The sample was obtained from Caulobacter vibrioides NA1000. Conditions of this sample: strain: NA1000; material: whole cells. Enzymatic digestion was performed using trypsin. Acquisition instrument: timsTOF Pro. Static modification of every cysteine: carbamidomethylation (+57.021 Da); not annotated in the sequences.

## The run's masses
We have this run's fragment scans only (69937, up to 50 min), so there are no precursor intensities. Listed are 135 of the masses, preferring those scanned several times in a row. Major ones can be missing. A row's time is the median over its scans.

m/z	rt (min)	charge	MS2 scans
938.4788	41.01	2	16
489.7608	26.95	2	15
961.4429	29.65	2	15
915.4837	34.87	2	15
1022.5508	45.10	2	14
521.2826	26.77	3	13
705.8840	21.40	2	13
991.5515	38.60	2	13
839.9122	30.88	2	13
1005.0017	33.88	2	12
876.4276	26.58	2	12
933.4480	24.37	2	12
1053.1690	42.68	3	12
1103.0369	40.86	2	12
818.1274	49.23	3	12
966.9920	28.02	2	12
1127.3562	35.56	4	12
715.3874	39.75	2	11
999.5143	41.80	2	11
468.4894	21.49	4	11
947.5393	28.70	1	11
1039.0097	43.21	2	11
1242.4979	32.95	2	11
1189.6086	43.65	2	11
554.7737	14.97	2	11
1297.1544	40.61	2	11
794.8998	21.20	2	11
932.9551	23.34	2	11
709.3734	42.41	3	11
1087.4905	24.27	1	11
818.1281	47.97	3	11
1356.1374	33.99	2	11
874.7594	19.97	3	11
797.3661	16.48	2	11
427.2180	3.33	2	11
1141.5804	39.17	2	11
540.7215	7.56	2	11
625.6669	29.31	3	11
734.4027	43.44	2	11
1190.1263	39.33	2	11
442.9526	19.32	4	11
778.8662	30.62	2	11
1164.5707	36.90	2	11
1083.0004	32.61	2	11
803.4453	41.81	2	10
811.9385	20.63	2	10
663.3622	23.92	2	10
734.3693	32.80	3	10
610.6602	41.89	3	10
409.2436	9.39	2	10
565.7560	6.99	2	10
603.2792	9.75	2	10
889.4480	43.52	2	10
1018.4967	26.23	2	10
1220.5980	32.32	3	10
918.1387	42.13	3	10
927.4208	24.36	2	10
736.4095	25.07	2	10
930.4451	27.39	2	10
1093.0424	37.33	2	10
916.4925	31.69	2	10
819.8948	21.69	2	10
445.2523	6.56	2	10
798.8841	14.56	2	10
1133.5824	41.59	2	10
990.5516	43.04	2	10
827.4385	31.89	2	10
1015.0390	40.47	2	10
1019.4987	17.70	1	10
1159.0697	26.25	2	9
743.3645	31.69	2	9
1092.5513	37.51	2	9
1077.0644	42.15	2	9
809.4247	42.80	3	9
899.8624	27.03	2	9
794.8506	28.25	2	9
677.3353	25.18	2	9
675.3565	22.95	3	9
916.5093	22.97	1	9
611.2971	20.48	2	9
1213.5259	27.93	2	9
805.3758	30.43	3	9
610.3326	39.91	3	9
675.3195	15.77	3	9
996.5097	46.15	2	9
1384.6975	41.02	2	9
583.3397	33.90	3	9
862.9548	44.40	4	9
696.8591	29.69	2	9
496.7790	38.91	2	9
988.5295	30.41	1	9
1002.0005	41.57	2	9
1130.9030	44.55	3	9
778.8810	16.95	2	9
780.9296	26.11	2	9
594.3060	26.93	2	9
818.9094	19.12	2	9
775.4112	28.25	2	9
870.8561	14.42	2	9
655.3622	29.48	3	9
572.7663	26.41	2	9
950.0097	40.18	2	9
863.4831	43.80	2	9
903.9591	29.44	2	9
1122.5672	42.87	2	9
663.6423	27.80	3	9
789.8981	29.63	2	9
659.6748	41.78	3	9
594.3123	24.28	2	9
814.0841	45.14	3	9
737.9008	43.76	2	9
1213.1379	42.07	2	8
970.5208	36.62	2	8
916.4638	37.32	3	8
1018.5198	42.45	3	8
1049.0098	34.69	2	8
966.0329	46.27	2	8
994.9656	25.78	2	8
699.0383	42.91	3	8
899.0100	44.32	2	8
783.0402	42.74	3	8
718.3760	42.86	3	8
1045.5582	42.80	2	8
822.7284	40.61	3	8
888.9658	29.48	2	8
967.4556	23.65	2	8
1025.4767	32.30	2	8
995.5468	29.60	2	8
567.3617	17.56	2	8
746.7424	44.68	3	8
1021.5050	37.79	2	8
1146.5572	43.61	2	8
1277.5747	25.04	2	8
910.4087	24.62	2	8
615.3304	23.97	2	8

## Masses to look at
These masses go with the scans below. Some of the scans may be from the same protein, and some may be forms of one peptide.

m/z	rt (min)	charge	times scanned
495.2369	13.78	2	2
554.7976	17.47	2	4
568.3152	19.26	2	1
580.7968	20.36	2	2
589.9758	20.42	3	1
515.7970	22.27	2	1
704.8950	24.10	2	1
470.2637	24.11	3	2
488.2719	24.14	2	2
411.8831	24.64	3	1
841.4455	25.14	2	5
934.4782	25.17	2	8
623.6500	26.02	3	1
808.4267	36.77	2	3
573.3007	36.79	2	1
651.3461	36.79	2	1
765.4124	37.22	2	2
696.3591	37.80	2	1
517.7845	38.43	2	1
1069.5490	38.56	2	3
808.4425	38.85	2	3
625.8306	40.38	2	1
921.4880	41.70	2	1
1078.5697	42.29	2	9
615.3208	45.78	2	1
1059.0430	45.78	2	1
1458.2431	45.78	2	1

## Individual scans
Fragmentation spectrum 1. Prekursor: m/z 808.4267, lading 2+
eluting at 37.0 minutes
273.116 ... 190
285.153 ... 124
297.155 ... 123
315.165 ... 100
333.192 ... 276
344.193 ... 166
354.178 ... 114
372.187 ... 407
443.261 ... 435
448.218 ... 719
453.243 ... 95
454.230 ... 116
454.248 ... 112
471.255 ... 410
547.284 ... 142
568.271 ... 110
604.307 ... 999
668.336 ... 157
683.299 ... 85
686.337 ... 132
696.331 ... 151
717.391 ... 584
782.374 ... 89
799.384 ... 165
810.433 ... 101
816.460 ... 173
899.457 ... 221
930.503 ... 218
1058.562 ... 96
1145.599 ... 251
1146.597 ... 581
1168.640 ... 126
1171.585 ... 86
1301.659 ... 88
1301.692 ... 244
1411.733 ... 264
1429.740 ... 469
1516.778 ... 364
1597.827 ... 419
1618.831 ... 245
Best match: VSQGVSQNVLGVDWK (prob. 0.99)
Source protein: Outer membrane protein (CCNA_03609, A0A0H3CCM9)
Interpreted peaks: 273.116 internal SQG, 285.153 internal QGV, 297.155 b3-H2O, 315.165 b3, 333.192 y2, 344.193 a4, 354.178 b4-H2O, 372.187 b4, 443.261 a5, 448.218 y3, 453.243 b5-H2O, 454.230 b5-NH3, 471.255 b5, 547.284 y4, 604.307 y5, 668.336 b7-H2O, 717.391 y6, 782.374 b8-H2O, 816.460 y7, 899.457 b9, 930.503 y8, 1058.562 y9, 1145.599 y10, 1168.640 b12, 1301.692 y12, 1411.733 y13-H2O, 1429.740 y13, 1516.778 y14

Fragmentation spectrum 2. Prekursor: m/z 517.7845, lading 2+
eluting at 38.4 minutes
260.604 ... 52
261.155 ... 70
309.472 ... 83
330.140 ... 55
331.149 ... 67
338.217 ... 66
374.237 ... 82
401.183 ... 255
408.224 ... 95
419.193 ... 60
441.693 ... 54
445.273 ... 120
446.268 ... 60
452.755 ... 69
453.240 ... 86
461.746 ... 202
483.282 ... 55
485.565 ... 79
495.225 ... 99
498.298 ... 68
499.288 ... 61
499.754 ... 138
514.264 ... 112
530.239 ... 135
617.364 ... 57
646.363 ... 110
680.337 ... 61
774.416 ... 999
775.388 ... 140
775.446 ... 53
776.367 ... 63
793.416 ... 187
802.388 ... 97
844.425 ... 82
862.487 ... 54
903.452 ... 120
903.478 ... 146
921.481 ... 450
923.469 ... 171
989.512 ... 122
Best match: IFE[Dehydrated]FAALNK (prob. 0.75)
Source protein: TonB accessory protein exbB (exbB, A0A0H3CAE9), if the peptide is right
Interpreted peaks: 261.155 b2, 330.140 internal E[Dehydrated]FA, 374.237 y3, 445.273 y4, 499.288 y5-NH3, 646.363 y6-NH3, 774.416 b7, 903.478 y8-H2O, 921.481 y8

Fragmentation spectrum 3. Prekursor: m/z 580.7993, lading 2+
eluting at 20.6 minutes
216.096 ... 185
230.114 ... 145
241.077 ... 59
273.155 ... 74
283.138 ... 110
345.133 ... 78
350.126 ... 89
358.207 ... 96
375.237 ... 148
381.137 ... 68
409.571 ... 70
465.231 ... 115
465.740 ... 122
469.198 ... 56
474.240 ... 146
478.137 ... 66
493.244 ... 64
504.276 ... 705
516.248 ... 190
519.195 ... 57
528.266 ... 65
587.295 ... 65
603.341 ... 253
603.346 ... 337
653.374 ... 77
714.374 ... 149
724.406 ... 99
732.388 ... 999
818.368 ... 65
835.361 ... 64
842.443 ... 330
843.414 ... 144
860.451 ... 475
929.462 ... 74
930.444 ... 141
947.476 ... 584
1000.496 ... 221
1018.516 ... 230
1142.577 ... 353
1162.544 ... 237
Best match: AAASQEVELSR (prob. 0.99)
Source protein: TonB accessory protein exbB (exbB, A0A0H3CAE9)
Interpreted peaks: 216.096 internal SQ, 230.114 internal AAS, 283.138 b4-H2O, 358.207 y3-NH3, 375.237 y3, 465.231 y8-H2O++, 474.240 y8++, 504.276 y4, 603.346 y5, 714.374 y6-H2O, 732.388 y6, 842.443 y7-H2O, 843.414 y7-NH3, 860.451 y7, 929.462 y8-H2O, 930.444 y8-NH3, 947.476 y8, 1000.496 y9-H2O, 1018.516 y9

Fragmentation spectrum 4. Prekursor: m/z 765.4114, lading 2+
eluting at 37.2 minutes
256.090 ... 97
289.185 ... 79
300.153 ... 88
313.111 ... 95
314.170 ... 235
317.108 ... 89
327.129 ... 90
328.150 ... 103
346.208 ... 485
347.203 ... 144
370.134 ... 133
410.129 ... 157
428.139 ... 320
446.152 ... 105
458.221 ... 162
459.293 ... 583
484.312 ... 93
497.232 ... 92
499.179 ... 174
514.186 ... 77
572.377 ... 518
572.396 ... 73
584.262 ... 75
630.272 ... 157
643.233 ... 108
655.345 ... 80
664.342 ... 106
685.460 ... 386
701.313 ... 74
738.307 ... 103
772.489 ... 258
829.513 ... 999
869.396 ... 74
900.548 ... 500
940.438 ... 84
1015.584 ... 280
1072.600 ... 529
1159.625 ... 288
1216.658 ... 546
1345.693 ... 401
Best match: ALEGSGDAGSLLLGAAK (prob. 0.99)
Source protein: Universal stress protein family (CCNA_01519, A0A0H3C898)
Interpreted peaks: 289.185 y3, 300.153 internal LEG, 314.170 b3, 317.108 internal GSGD, 346.208 y4, 458.221 b5, 459.293 y5, 497.232 b6-H2O, 572.377 y6, 630.272 b7, 664.342 y15-H2O++, 685.460 y7, 701.313 b8, 772.489 y8, 829.513 y9, 900.548 y10, 940.438 b11-H2O, 1015.584 y11, 1072.600 y12, 1159.625 y13, 1216.658 y14, 1345.693 y15

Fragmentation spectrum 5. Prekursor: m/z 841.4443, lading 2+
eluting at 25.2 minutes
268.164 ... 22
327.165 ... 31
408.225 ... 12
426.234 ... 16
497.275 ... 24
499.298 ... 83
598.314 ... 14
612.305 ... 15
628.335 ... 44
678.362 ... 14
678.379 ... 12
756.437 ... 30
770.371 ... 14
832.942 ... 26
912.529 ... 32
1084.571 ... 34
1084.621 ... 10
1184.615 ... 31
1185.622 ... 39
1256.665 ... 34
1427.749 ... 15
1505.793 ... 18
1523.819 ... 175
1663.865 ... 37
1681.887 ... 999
Best match: SAPAVATGDGVKEPLNR (prob. 0.99)
Source protein: Outer membrane protein (CCNA_03609, A0A0H3CCM9)
Interpreted peaks: 268.164 internal PAV, 327.165 b4, 408.225 b5-H2O, 426.234 b5, 497.275 b6, 499.298 y4, 598.314 b7, 628.335 y5, 678.362 y13++, 756.437 y6, 770.371 b9, 832.942 precursor-NH3++, 912.529 y8, 1084.571 y10, 1185.622 y11, 1256.665 y12, 1505.793 y15-H2O, 1523.819 y15, 1681.887 precursor

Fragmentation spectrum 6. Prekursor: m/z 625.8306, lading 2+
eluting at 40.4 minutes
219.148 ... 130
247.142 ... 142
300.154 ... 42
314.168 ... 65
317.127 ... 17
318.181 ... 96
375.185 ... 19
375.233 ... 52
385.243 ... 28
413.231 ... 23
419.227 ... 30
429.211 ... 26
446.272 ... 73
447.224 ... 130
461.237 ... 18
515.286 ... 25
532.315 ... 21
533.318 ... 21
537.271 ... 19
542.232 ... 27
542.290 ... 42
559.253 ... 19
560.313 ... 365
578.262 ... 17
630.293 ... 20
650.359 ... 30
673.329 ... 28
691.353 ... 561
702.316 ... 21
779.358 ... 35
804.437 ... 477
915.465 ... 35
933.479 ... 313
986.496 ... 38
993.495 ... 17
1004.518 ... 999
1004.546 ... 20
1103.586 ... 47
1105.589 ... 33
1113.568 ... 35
Best match: FVAELMNAISR (prob. 0.99)
Source protein: TonB accessory protein exbB (exbB, A0A0H3CAE9)
Interpreted peaks: 219.148 a2, 247.142 b2, 300.154 internal VAE, 314.168 internal AEL, 317.127 internal MNA, 318.181 b3, 375.233 y3, 419.227 a4, 429.211 b4-H2O, 446.272 y4, 447.224 b4, 532.315 a5, 542.290 b5-H2O, 560.313 b5, 673.329 b6-H2O, 691.353 b6, 804.437 y7, 915.465 y8-H2O, 933.479 y8, 986.496 y9-H2O, 1004.518 y9, 1103.586 y10

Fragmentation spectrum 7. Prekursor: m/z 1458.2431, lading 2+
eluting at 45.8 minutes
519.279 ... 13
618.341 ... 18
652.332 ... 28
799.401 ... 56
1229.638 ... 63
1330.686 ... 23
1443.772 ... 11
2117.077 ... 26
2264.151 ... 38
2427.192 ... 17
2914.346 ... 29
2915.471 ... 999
Best match: EFIVYFPFDQSVLTPEAQSVVTEAAK (prob. 0.90)
Source protein: Outer membrane protein (CCNA_03609, A0A0H3CCM9)
Interpreted peaks: 519.279 y5, 618.341 y6, 652.332 b5, 799.401 b6, 1229.638 y12, 1330.686 y13, 1443.772 y14, 2117.077 y20, 2264.151 y21, 2427.192 y22, 2915.471 precursor

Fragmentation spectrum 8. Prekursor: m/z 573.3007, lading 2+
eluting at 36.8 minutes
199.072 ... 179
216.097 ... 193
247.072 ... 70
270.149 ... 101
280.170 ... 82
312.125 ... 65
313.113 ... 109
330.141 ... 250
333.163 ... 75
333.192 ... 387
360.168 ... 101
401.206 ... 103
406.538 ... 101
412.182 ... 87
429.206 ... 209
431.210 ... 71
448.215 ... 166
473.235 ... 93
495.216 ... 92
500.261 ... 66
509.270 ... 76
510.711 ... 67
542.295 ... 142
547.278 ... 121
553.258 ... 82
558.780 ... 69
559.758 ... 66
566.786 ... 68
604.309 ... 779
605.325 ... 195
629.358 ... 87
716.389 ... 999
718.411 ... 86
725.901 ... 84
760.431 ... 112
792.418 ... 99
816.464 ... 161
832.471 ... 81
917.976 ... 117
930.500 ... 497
Compared with scan 1, this peptide measures about 470.25 Da lighter. The peaks in common include scan 1's y2, y3, y4, y5, y7 and y8. Moved by the same mass: scan 1's b9 to 429.206 (b4 here).
Best match: SQNVLGVDWK (prob. 0.99)
Source protein: Outer membrane protein (CCNA_03609, A0A0H3CCM9)
Interpreted peaks: 199.072 b2-NH3, 216.097 b2, 312.125 b3-H2O, 313.113 b3-NH3, 330.141 b3, 333.192 y2, 412.182 b4-NH3, 429.206 b4, 448.215 y3, 542.295 b5, 547.278 y4, 604.309 y5, 816.464 y7, 930.500 y8

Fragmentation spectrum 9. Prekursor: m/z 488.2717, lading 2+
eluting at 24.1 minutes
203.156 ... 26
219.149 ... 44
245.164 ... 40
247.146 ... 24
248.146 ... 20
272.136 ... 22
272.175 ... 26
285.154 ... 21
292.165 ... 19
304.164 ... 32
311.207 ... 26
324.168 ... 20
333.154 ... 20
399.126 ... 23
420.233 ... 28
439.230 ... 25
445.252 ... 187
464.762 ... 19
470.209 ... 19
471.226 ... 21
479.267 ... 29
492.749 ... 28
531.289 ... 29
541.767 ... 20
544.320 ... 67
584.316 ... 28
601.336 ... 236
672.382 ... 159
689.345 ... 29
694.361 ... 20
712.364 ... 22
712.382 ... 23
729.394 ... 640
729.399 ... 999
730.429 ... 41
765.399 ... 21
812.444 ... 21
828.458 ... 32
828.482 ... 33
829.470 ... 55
Best match: FVGAGVGVNR (prob. 0.99)
Source protein: Outer membrane protein (CCNA_03609, A0A0H3CCM9)
Interpreted peaks: 219.149 a2, 247.146 b2, 272.136 y2-NH3, 285.154 internal VGAG, 304.164 b3, 445.252 y4, 479.267 precursor-H2O++, 531.289 b6, 544.320 y5, 584.316 y6-NH3, 601.336 y6, 672.382 y7, 712.382 y8-NH3, 729.399 y8, 828.458 y9

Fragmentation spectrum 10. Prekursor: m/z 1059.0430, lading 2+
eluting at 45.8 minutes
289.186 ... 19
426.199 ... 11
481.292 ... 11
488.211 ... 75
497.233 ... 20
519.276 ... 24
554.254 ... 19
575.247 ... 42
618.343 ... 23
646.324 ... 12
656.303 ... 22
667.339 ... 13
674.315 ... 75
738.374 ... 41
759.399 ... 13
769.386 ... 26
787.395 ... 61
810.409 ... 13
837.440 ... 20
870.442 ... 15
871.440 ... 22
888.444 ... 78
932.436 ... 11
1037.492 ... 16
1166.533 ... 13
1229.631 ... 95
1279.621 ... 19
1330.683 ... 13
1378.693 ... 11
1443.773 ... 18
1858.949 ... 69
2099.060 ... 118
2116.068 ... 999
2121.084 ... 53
Against scan 7, the neutral mass is about 798.40 Da lighter. Shared peaks include scan 7's y5, y6, y12, y13 and y14.
Best match: PFDQSVLTPEAQSVVTEAAK (prob. 0.90)
Source protein: Outer membrane protein (CCNA_03609, A0A0H3CCM9)
Interpreted peaks: 289.186 y3, 426.199 internal PEAQ, 488.211 b4, 519.276 y5, 575.247 b5, 618.343 y6, 656.303 b6-H2O, 674.315 b6, 759.399 a7, 769.386 b7-H2O, 787.395 b7, 870.442 b8-H2O, 888.444 b8, 1229.631 y12, 1330.683 y13, 1443.773 y14

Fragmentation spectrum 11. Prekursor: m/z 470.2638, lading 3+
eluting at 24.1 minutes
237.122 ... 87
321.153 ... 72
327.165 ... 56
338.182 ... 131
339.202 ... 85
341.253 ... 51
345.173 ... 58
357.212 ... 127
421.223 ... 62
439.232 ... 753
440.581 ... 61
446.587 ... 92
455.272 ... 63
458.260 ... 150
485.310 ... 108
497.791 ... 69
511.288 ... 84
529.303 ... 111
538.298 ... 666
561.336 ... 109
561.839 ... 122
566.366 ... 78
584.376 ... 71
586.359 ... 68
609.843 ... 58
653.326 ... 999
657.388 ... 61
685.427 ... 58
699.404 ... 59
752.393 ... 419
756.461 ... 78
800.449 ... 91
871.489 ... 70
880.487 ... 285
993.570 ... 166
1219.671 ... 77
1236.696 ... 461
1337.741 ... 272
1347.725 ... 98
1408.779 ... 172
Best match: ATDKLKVDVTYR (prob. 0.99)
Source protein: Outer membrane protein (CCNA_03609, A0A0H3CCM9)
Interpreted peaks: 321.153 y2-NH3, 327.165 y5++, 338.182 y2, 341.253 internal LKV, 357.212 internal DKL, 421.223 y3-H2O, 439.232 y3, 446.587 y11+++, 458.260 internal TDKL, 485.310 internal DKLK, 511.288 b5-H2O, 529.303 b5, 538.298 y4, 561.336 y9++, 561.839 y9++ iso1, 609.843 y10-H2O++, 653.326 y5, 657.388 b6, 752.393 y6, 756.461 b7, 871.489 b8, 880.487 y7, 993.570 y8, 1219.671 y10-NH3, 1236.696 y10, 1337.741 y11, 1408.779 precursor

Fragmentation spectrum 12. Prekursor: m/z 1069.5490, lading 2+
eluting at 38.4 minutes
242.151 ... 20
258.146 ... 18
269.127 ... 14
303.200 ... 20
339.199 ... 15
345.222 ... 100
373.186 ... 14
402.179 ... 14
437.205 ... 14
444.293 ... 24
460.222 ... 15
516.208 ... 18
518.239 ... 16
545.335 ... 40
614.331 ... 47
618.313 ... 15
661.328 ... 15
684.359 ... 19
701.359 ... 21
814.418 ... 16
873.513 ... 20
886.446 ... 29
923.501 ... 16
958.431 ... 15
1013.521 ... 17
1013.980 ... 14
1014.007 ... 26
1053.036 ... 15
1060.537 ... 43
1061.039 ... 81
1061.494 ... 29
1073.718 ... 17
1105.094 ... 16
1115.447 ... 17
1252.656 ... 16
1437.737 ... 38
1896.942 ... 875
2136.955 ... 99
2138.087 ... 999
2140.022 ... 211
Best match: LQPGAFSGQYTDQSLTVGLR (prob. 0.90)
Source protein: Outer membrane protein (CCNA_03609, A0A0H3CCM9)
Interpreted peaks: 242.151 b2, 258.146 internal TVG, 339.199 b3, 345.222 y3, 373.186 internal PGAF, 444.293 y4, 460.222 internal PGAFS, 545.335 y5, 614.331 b6, 618.313 y11-NH3++, 701.359 b7, 873.513 y8, 886.446 b9, 1060.537 precursor-H2O++, 1061.039 precursor-NH3++, 1252.656 y11, 1437.737 y13, 1896.942 y18, 2138.087 precursor

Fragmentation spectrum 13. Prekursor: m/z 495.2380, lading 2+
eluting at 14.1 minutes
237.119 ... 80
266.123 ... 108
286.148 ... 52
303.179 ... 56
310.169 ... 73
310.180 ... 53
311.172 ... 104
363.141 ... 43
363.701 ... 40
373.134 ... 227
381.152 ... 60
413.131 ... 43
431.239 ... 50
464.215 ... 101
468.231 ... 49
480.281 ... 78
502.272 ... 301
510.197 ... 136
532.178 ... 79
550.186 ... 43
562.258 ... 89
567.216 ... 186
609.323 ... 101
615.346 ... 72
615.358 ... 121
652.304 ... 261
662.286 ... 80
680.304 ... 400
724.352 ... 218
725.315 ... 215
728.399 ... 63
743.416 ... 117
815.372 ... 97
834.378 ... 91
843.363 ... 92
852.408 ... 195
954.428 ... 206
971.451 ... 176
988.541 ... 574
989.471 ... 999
Best match: HQDEGLYK (prob. 0.99)
Source protein: TadC-related pilus assembly protein CpaH (cpaH, A0A0H3CC31)
Interpreted peaks: 266.123 b2, 310.180 y2, 363.141 b3-H2O, 381.152 b3, 480.281 y4, 510.197 b4, 550.186 b5-NH3, 567.216 b5, 609.323 y5, 652.304 a6, 662.286 b6-H2O, 680.304 b6, 724.352 y6, 815.372 a7, 843.363 b7, 852.408 y7, 989.471 precursor
Probable co-eluting peptide: DEQLAQQR [z=2] - 303.179 y2, 373.134 b3, 431.239 y3, 502.272 y4, 615.358 y5, 743.416 y6

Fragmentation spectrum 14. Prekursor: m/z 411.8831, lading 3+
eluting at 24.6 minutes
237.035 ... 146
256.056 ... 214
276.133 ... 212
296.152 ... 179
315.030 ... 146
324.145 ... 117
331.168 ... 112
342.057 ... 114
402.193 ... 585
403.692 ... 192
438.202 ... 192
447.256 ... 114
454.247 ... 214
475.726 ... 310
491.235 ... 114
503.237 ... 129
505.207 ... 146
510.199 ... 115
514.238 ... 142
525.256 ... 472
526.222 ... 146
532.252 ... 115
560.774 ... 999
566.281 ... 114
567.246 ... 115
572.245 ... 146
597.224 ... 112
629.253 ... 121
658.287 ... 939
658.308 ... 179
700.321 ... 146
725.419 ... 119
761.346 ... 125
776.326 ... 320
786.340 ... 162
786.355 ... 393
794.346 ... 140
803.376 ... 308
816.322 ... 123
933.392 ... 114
Best match: no confident match

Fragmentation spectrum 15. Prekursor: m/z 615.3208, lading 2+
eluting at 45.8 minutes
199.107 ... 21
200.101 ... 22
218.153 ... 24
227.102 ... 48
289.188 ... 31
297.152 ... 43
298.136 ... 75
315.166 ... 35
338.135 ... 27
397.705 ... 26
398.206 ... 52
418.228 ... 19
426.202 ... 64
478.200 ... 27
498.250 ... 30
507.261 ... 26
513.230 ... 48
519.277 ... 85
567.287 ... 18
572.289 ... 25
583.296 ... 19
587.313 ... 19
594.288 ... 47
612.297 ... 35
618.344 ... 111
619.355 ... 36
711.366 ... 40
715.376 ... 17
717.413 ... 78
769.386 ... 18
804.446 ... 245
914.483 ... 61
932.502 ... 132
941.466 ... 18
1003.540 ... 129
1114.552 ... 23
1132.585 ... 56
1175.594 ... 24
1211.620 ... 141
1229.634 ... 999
Against scan 10, this peptide measures about 887.44 Da lighter. The peaks in common include that scan's y3, y5 and y6.
Best match: PEAQSVVTEAAK (prob. 0.99)
Source protein: Outer membrane protein (CCNA_03609, A0A0H3CCM9)
Interpreted peaks: 199.107 a2, 200.101 internal AQ, 218.153 y2, 227.102 b2, 289.188 y3, 298.136 b3, 315.166 internal QSV, 398.206 a4, 418.228 y4, 426.202 b4, 513.230 b5, 519.277 y5, 594.288 b6-H2O, 612.297 b6, 618.344 y6, 711.366 b7, 717.413 y7, 804.446 y8, 914.483 y9-H2O, 932.502 y9, 1003.540 y10, 1132.585 y11, 1229.634 precursor

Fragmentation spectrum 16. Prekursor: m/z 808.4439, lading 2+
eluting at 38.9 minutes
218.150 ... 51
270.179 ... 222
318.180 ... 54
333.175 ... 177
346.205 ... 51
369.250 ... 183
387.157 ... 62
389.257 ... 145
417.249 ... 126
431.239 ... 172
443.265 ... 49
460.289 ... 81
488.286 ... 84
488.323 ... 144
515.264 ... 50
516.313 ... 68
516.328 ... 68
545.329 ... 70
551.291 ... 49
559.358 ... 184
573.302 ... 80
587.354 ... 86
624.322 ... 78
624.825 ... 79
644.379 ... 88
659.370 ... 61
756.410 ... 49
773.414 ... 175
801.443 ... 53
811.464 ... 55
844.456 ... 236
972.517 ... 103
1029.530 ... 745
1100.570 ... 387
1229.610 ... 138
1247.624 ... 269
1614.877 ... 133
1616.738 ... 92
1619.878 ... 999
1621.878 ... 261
Best match: GLVVFAGQANNLVDAK (prob. 0.99)
Source protein: Uncharacterized protein (CCNA_01505, A0A0H3C6S9)
Interpreted peaks: 218.150 y2, 270.179 b3, 318.180 internal VFA, 333.175 y3, 369.250 b4, 417.249 internal VVFA, 488.323 a5, 515.264 y10++, 516.313 b5, 545.329 y5, 559.358 a6, 587.354 b6, 624.322 y12++, 624.825 y12++ iso1, 644.379 b7, 659.370 y6, 773.414 y7, 844.456 y8, 972.517 y9, 1029.530 y10, 1100.570 y11, 1229.610 y12-H2O, 1247.624 y12

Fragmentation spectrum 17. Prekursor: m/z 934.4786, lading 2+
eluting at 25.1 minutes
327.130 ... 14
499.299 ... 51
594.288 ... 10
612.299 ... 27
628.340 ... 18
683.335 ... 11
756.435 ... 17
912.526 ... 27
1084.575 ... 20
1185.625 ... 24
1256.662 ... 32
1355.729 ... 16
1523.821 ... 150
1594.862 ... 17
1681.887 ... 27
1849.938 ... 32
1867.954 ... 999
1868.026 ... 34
Against scan 5, this peptide measures about 186.07 Da heavier. Recurring here: that scan's y4, y5, y6, y8, y10, y11, y12 and y15. Shifted by that mass: that scan's b5 to 612.299 (b7 here), b6 to 683.335 (b8 here).
Best match: GESAPAVATGDGVKEPLNR (prob. 0.99)
Source protein: Outer membrane protein (CCNA_03609, A0A0H3CCM9)
Interpreted peaks: 327.130 b4-H2O, 499.299 y4, 594.288 b7-H2O, 612.299 b7, 628.340 y5, 683.335 b8, 756.435 y6, 912.526 y8, 1084.575 y10, 1185.625 y11, 1256.662 y12, 1355.729 y13, 1523.821 y15, 1594.862 y16, 1681.887 y17, 1867.954 precursor

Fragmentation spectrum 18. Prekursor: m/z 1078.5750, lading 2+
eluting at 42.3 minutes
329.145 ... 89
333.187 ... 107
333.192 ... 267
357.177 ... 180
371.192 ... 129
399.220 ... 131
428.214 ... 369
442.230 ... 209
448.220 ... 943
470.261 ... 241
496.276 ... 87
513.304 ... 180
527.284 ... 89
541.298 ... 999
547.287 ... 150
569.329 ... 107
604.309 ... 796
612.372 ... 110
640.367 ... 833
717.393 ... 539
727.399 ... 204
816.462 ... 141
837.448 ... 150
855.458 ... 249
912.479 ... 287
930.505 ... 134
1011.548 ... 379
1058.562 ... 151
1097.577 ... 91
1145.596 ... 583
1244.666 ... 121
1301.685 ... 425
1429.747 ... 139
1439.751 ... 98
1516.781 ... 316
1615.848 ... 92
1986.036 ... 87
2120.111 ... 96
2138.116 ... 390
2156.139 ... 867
Relative to scan 1, this peptide measures about 540.30 Da heavier. Recurring here: that scan's y6, y7, y8, y9, y10, y12, y13 and y14. Shifted by that mass: scan 1's b3 to 855.458 (b9 here), b4 to 912.479 (b10 here), b5 to 1011.548 (b11 here), b9 to 1439.751 (b15 here).
Best match: AVADALVSQGVSQNVLGVDWK (prob. 0.99)
Source protein: Outer membrane protein (CCNA_03609, A0A0H3CCM9)
Interpreted peaks: 333.192 y2, 357.177 b4, 371.192 internal ADAL, 428.214 b5, 448.220 y3, 513.304 a6, 541.298 b6, 547.287 y4, 604.309 y5, 612.372 a7, 640.367 b7, 717.393 y6, 727.399 b8, 816.462 y7, 837.448 b9-H2O, 855.458 b9, 912.479 b10, 930.505 y8, 1011.548 b11, 1058.562 y9, 1145.596 y10, 1244.666 y11, 1301.685 y12, 1429.747 y13, 1439.751 b15, 1516.781 y14, 1615.848 y15, 1986.036 y19, 2156.139 precursor

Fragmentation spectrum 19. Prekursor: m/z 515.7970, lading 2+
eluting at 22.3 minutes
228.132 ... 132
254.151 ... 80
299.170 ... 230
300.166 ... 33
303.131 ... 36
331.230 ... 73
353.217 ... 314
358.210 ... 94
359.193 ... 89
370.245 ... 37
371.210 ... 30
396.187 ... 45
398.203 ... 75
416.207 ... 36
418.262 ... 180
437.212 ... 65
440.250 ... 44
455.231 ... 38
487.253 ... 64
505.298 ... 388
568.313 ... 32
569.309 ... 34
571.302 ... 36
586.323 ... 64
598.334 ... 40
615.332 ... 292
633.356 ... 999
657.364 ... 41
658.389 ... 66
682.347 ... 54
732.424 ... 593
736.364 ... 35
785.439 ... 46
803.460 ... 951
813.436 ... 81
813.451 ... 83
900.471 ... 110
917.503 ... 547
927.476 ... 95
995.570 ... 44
Best match: INAVQSSLAK (prob. 0.99)
Source protein: TonB accessory protein exbB (exbB, A0A0H3CAE9)
Interpreted peaks: 228.132 b2, 299.170 b3, 303.131 internal QSS, 331.230 y3, 359.193 internal SSLA, 418.262 y4, 505.298 y5, 633.356 y6, 682.347 b7-H2O, 732.424 y7, 785.439 y8-H2O, 803.460 y8, 813.451 b8, 900.471 y9-NH3, 917.503 y9

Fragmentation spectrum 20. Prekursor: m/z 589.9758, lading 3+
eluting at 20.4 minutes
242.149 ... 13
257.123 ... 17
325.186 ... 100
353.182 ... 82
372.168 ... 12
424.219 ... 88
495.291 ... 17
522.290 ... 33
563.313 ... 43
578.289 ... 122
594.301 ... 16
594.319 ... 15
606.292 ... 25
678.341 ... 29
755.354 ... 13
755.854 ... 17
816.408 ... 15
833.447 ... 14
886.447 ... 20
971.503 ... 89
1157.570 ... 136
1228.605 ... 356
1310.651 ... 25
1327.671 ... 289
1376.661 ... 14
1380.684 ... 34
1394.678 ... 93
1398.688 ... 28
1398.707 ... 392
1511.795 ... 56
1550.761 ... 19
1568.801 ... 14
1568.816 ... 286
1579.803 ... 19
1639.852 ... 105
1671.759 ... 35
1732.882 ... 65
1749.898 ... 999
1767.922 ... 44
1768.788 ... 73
Best match: QAGLAVAGEHRDSTLSR (prob. 0.99)
Source protein: TonB accessory protein exbB (exbB, A0A0H3CAE9)
Interpreted peaks: 242.149 internal AGL, 257.123 b3, 353.182 b4-NH3, 424.219 b5-NH3, 563.313 y5, 594.301 b12-H2O++, 594.319 b7-NH3, 606.292 y11-NH3++, 678.341 y6, 971.503 y8, 1157.570 y10, 1228.605 y11, 1310.651 y12-NH3, 1327.671 y12, 1376.661 b14-NH3, 1398.707 y13, 1511.795 y14, 1568.816 y15, 1639.852 y16

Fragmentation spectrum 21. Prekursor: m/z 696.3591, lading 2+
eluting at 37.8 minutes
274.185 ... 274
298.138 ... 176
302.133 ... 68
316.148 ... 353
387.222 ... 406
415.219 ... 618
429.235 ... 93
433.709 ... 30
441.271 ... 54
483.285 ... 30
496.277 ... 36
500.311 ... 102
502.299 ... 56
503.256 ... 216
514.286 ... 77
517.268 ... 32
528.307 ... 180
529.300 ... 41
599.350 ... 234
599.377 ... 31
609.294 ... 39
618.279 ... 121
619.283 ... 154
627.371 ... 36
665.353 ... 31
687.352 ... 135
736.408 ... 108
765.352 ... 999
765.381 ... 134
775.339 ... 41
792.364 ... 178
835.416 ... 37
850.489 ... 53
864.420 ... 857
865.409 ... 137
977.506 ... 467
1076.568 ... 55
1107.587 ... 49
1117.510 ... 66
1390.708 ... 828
Best match: LSDVIVFDDAAAR (prob. 0.99)
Source protein: Universal stress protein family (CCNA_01519, A0A0H3C898)
Interpreted peaks: 298.138 b3-H2O, 302.133 internal SDV, 316.148 b3, 387.222 a4, 415.219 b4, 500.311 a5, 503.256 y5, 528.307 b5, 599.377 a6, 618.279 y6, 627.371 b6, 687.352 precursor-H2O++, 765.352 y7, 864.420 y8, 977.506 y9, 1076.568 y10

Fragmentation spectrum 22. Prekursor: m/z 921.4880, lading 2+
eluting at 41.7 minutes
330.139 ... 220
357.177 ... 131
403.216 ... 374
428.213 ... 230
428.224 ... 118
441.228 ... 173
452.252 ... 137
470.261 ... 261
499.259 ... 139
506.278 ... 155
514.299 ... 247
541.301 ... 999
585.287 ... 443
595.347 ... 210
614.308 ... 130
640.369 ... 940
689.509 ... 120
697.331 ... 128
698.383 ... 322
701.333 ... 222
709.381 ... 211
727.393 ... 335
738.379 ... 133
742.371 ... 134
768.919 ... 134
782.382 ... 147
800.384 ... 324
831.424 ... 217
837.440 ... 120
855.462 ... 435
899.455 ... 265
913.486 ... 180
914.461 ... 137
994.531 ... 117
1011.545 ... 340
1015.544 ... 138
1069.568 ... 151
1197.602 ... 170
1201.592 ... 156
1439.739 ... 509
Relative to scan 18, this peptide measures about 314.17 Da lighter. Shared peaks include scan 18's b4, b5, b6, b7, b8, b9, b11 and b15. Shifted by that mass: scan 18's y6 to 403.216 (y4 here), y10 to 831.424 (y8 here).
Best match: AVADALVSQGVSQNVLGVD (prob. 0.90)
Source protein: Outer membrane protein (CCNA_03609, A0A0H3CCM9)
Interpreted peaks: 330.139 internal SQN, 357.177 b4, 403.216 y4, 428.213 b5, 541.301 b6, 640.369 b7, 709.381 b8-H2O, 727.393 b8, 831.424 y8, 837.440 b9-H2O, 855.462 b9, 994.531 b11-NH3, 1011.545 b11, 1439.739 b15

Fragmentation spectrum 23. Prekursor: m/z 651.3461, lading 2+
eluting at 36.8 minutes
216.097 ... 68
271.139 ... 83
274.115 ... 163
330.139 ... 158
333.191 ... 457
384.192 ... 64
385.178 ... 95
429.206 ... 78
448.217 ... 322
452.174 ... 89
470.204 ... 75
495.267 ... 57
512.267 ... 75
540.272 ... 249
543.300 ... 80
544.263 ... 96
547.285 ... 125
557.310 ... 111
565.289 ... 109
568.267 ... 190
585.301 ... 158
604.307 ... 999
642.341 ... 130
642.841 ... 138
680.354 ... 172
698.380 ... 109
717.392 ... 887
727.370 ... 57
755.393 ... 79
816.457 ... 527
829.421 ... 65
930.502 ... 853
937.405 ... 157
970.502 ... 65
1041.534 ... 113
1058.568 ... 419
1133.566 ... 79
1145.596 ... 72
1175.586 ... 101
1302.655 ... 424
Against scan 8, this peptide measures about 156.09 Da heavier. The peaks in common include that scan's y2, y3, y4, y5, y7 and y8. Moved by the same mass: that scan's b4 to 585.301 (b6 here), b5 to 698.380 (b7 here).
Best match: GVSQNVLGVDWK (prob. 0.99)
Source protein: Outer membrane protein (CCNA_03609, A0A0H3CCM9)
Interpreted peaks: 216.097 internal SQ, 330.139 internal SQN, 333.191 y2, 429.206 internal VSQN, 448.217 y3, 547.285 y4, 568.267 b6-NH3, 585.301 b6, 604.307 y5, 642.341 precursor-H2O++, 642.841 precursor-H2O++ iso1, 698.380 b7, 717.392 y6, 816.457 y7, 930.502 y8, 1041.534 y9-NH3, 1058.568 y9, 1145.596 y10

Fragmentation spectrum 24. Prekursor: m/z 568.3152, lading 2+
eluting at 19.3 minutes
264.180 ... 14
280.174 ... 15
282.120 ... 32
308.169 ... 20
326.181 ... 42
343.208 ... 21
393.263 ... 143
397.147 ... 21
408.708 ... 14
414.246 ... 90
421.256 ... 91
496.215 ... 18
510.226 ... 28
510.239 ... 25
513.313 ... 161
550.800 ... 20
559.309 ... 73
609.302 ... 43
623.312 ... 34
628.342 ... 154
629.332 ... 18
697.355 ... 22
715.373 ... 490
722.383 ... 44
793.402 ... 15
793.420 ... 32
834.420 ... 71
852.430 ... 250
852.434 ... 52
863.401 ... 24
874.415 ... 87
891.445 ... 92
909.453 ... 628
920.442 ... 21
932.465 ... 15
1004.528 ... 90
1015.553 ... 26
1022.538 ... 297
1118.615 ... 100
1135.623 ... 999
Best match: ILGHSDVAPAR (prob. 0.99)
Source protein: N-acetylmuramoyl-L-alanine amidase (CCNA_02650, A0A0H3CAA9)
Interpreted peaks: 282.120 internal GHS, 308.169 internal LGH, 326.181 y3-NH3, 343.208 y3, 393.263 a4, 397.147 internal GHSD, 414.246 y4, 421.256 b4, 513.313 y5, 559.309 precursor-H2O++, 623.312 b6, 628.342 y6, 715.373 y7, 722.383 b7, 793.420 b8, 834.420 y8-H2O, 852.434 y8, 891.445 y9-H2O, 909.453 y9, 1004.528 y10-H2O, 1022.538 y10, 1135.623 precursor

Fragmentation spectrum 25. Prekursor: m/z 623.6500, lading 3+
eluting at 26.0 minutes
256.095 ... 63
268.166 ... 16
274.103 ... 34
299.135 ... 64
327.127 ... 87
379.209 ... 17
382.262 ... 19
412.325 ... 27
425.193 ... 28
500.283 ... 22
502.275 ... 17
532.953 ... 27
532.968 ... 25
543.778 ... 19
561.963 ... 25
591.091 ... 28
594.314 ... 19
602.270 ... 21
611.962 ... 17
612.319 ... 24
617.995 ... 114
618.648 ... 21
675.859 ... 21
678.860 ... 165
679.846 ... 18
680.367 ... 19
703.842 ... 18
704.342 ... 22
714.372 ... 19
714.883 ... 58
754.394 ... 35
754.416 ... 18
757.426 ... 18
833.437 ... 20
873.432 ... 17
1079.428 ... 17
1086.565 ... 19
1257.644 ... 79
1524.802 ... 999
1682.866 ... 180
Compared with scan 17, this peptide measures about 0.99 Da heavier. Moved by the same mass: scan 17's y4 to 500.283, y6 to 757.426, y12 to 1257.644, y15 to 1524.802, y17 to 1682.866.
Best match: GESAPAVATGDGVKEPLN[Deamidated]R (prob. 0.85)
Source protein: Outer membrane protein (CCNA_03609, A0A0H3CCM9)
Interpreted peaks: 256.095 b3-H2O, 268.166 internal PAV, 274.103 b3, 327.127 b4-H2O, 379.209 y6++, 500.283 y4, 678.860 y13++, 714.372 y14++, 754.394 y15-NH3++, 757.426 y6, 833.437 y17-NH3++, 1257.644 y12, 1524.802 y15, 1682.866 y17

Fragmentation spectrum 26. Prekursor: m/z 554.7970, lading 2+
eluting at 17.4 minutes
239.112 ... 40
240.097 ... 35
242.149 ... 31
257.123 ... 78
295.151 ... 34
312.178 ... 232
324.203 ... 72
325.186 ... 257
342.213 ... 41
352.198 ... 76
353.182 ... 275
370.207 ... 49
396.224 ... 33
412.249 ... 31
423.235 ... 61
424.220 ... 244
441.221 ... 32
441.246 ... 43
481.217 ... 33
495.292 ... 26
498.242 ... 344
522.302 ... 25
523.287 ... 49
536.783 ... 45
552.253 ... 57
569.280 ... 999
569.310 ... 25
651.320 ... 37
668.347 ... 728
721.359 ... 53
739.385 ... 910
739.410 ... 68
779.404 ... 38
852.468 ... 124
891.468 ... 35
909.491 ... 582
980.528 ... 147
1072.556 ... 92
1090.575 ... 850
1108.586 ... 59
Relative to scan 20, this peptide measures about 659.33 Da lighter. Recurring here: that scan's b3. Moved by the same mass: that scan's y8 to 312.178 (y2 here), y10 to 498.242 (y4 here), y11 to 569.280 (y5 here), y12 to 668.347 (y6 here), y13 to 739.385 (y7 here).
Best match: QAGLAVAGEHR (prob. 0.99)
Source protein: TonB accessory protein exbB (exbB, A0A0H3CAE9)
Interpreted peaks: 239.112 b3-H2O, 240.097 b3-NH3, 242.149 internal AGL, 257.123 b3, 295.151 y2-NH3, 312.178 y2, 342.213 a4, 352.198 b4-H2O, 353.182 b4-NH3, 370.207 b4, 423.235 b5-H2O, 424.220 b5-NH3, 441.221 y3, 441.246 b5, 481.217 y4-NH3, 498.242 y4, 522.302 b6-H2O, 523.287 b6-NH3, 552.253 y5-NH3, 569.280 y5, 651.320 y6-NH3, 668.347 y6, 739.385 y7, 779.404 b9-H2O, 852.468 y8, 909.491 y9, 980.528 y10, 1108.586 precursor

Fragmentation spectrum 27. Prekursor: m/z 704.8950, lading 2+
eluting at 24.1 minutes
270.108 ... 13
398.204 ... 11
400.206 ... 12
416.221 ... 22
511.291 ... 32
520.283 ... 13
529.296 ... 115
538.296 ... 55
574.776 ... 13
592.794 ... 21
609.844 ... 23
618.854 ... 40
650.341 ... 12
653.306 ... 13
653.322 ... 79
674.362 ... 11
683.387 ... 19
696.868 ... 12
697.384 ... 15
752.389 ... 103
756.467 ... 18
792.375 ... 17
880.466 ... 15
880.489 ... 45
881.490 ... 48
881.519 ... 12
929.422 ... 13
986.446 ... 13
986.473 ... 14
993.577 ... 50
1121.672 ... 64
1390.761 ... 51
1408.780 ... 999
The same neutral mass as scan 11, in a different charge state and at about the same time. Shared peaks include that scan's b5, b7, y4, y5, y6, y7 and y8.
Best match: ATDKLKVDVTYR (prob. 0.99)
Source protein: Outer membrane protein (CCNA_03609, A0A0H3CCM9)
Interpreted peaks: 270.108 b3-H2O, 398.204 b4-H2O, 416.221 b4, 511.291 b5-H2O, 520.283 y4-H2O, 529.296 b5, 538.296 y4, 609.844 y10-H2O++, 618.854 y10++, 653.322 y5, 752.389 y6, 756.467 b7, 880.489 y7, 881.490 y7 iso1, 993.577 y8, 1121.672 y9, 1408.780 precursor

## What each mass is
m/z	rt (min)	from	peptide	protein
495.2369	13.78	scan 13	HQDEGLYK	cpaH
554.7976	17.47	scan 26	QAGLAVAGEHR	exbB
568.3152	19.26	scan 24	ILGHSDVAPAR	N-acetylmuramoyl-L-alanine amidase (A0A0H3CAA9)
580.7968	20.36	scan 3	AAASQEVELSR	exbB
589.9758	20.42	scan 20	QAGLAVAGEHRDSTLSR	exbB
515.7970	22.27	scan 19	INAVQSSLAK	exbB
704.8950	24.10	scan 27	ATDKLKVDVTYR	Outer membrane protein (A0A0H3CCM9)
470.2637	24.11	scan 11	ATDKLKVDVTYR	Outer membrane protein (A0A0H3CCM9)
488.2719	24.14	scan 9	FVGAGVGVNR	Outer membrane protein (A0A0H3CCM9)
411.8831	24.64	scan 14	unknown	-
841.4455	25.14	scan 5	SAPAVATGDGVKEPLNR	Outer membrane protein (A0A0H3CCM9)
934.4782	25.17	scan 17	GESAPAVATGDGVKEPLNR	Outer membrane protein (A0A0H3CCM9)
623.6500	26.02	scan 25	GESAPAVATGDGVKEPLN[Deamidated]R	Outer membrane protein (A0A0H3CCM9)
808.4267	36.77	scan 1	VSQGVSQNVLGVDWK	Outer membrane protein (A0A0H3CCM9)
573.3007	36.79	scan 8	SQNVLGVDWK	Outer membrane protein (A0A0H3CCM9)
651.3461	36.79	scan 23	GVSQNVLGVDWK	Outer membrane protein (A0A0H3CCM9)
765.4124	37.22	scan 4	ALEGSGDAGSLLLGAAK	Universal stress protein family (A0A0H3C898)
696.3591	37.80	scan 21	LSDVIVFDDAAAR	Universal stress protein family (A0A0H3C898)
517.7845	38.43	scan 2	IFE[Dehydrated]FAALNK (uncertain)	exbB, if the peptide is right
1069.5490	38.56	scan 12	LQPGAFSGQYTDQSLTVGLR	Outer membrane protein (A0A0H3CCM9)
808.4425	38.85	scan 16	GLVVFAGQANNLVDAK	Uncharacterized protein (A0A0H3C6S9)
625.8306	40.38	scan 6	FVAELMNAISR	exbB
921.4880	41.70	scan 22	AVADALVSQGVSQNVLGVD	Outer membrane protein (A0A0H3CCM9)
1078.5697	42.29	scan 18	AVADALVSQGVSQNVLGVDWK	Outer membrane protein (A0A0H3CCM9)
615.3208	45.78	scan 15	PEAQSVVTEAAK	Outer membrane protein (A0A0H3CCM9)
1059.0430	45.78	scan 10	PFDQSVLTPEAQSVVTEAAK	Outer membrane protein (A0A0H3CCM9)
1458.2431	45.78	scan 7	EFIVYFPFDQSVLTPEAQSVVTEAAK	Outer membrane protein (A0A0H3CCM9)

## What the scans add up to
- Scans 1, 5, 7, 8, 9, 10, 11, 12, 15, 17, 18, 22, 23, 25 and 27: 13 peptides of Outer membrane protein (CCNA_03609, A0A0H3CCM9). These scans cover residues 150-159, 205-216, 233-252, 294-319 and 354-393 of its 401 residues.
- Scans 3, 6, 19, 20 and 26: 5 peptides of TonB accessory protein exbB (exbB, A0A0H3CAE9). These scans cover residues 157-184, 189-198 and 286-296 of its 302 residues. Scan 2 may belong here too.
- Scans 4 and 21: 2 peptides of Universal stress protein family (CCNA_01519, A0A0H3C898). These scans cover residues 108-120 and 213-229 of its 270 residues.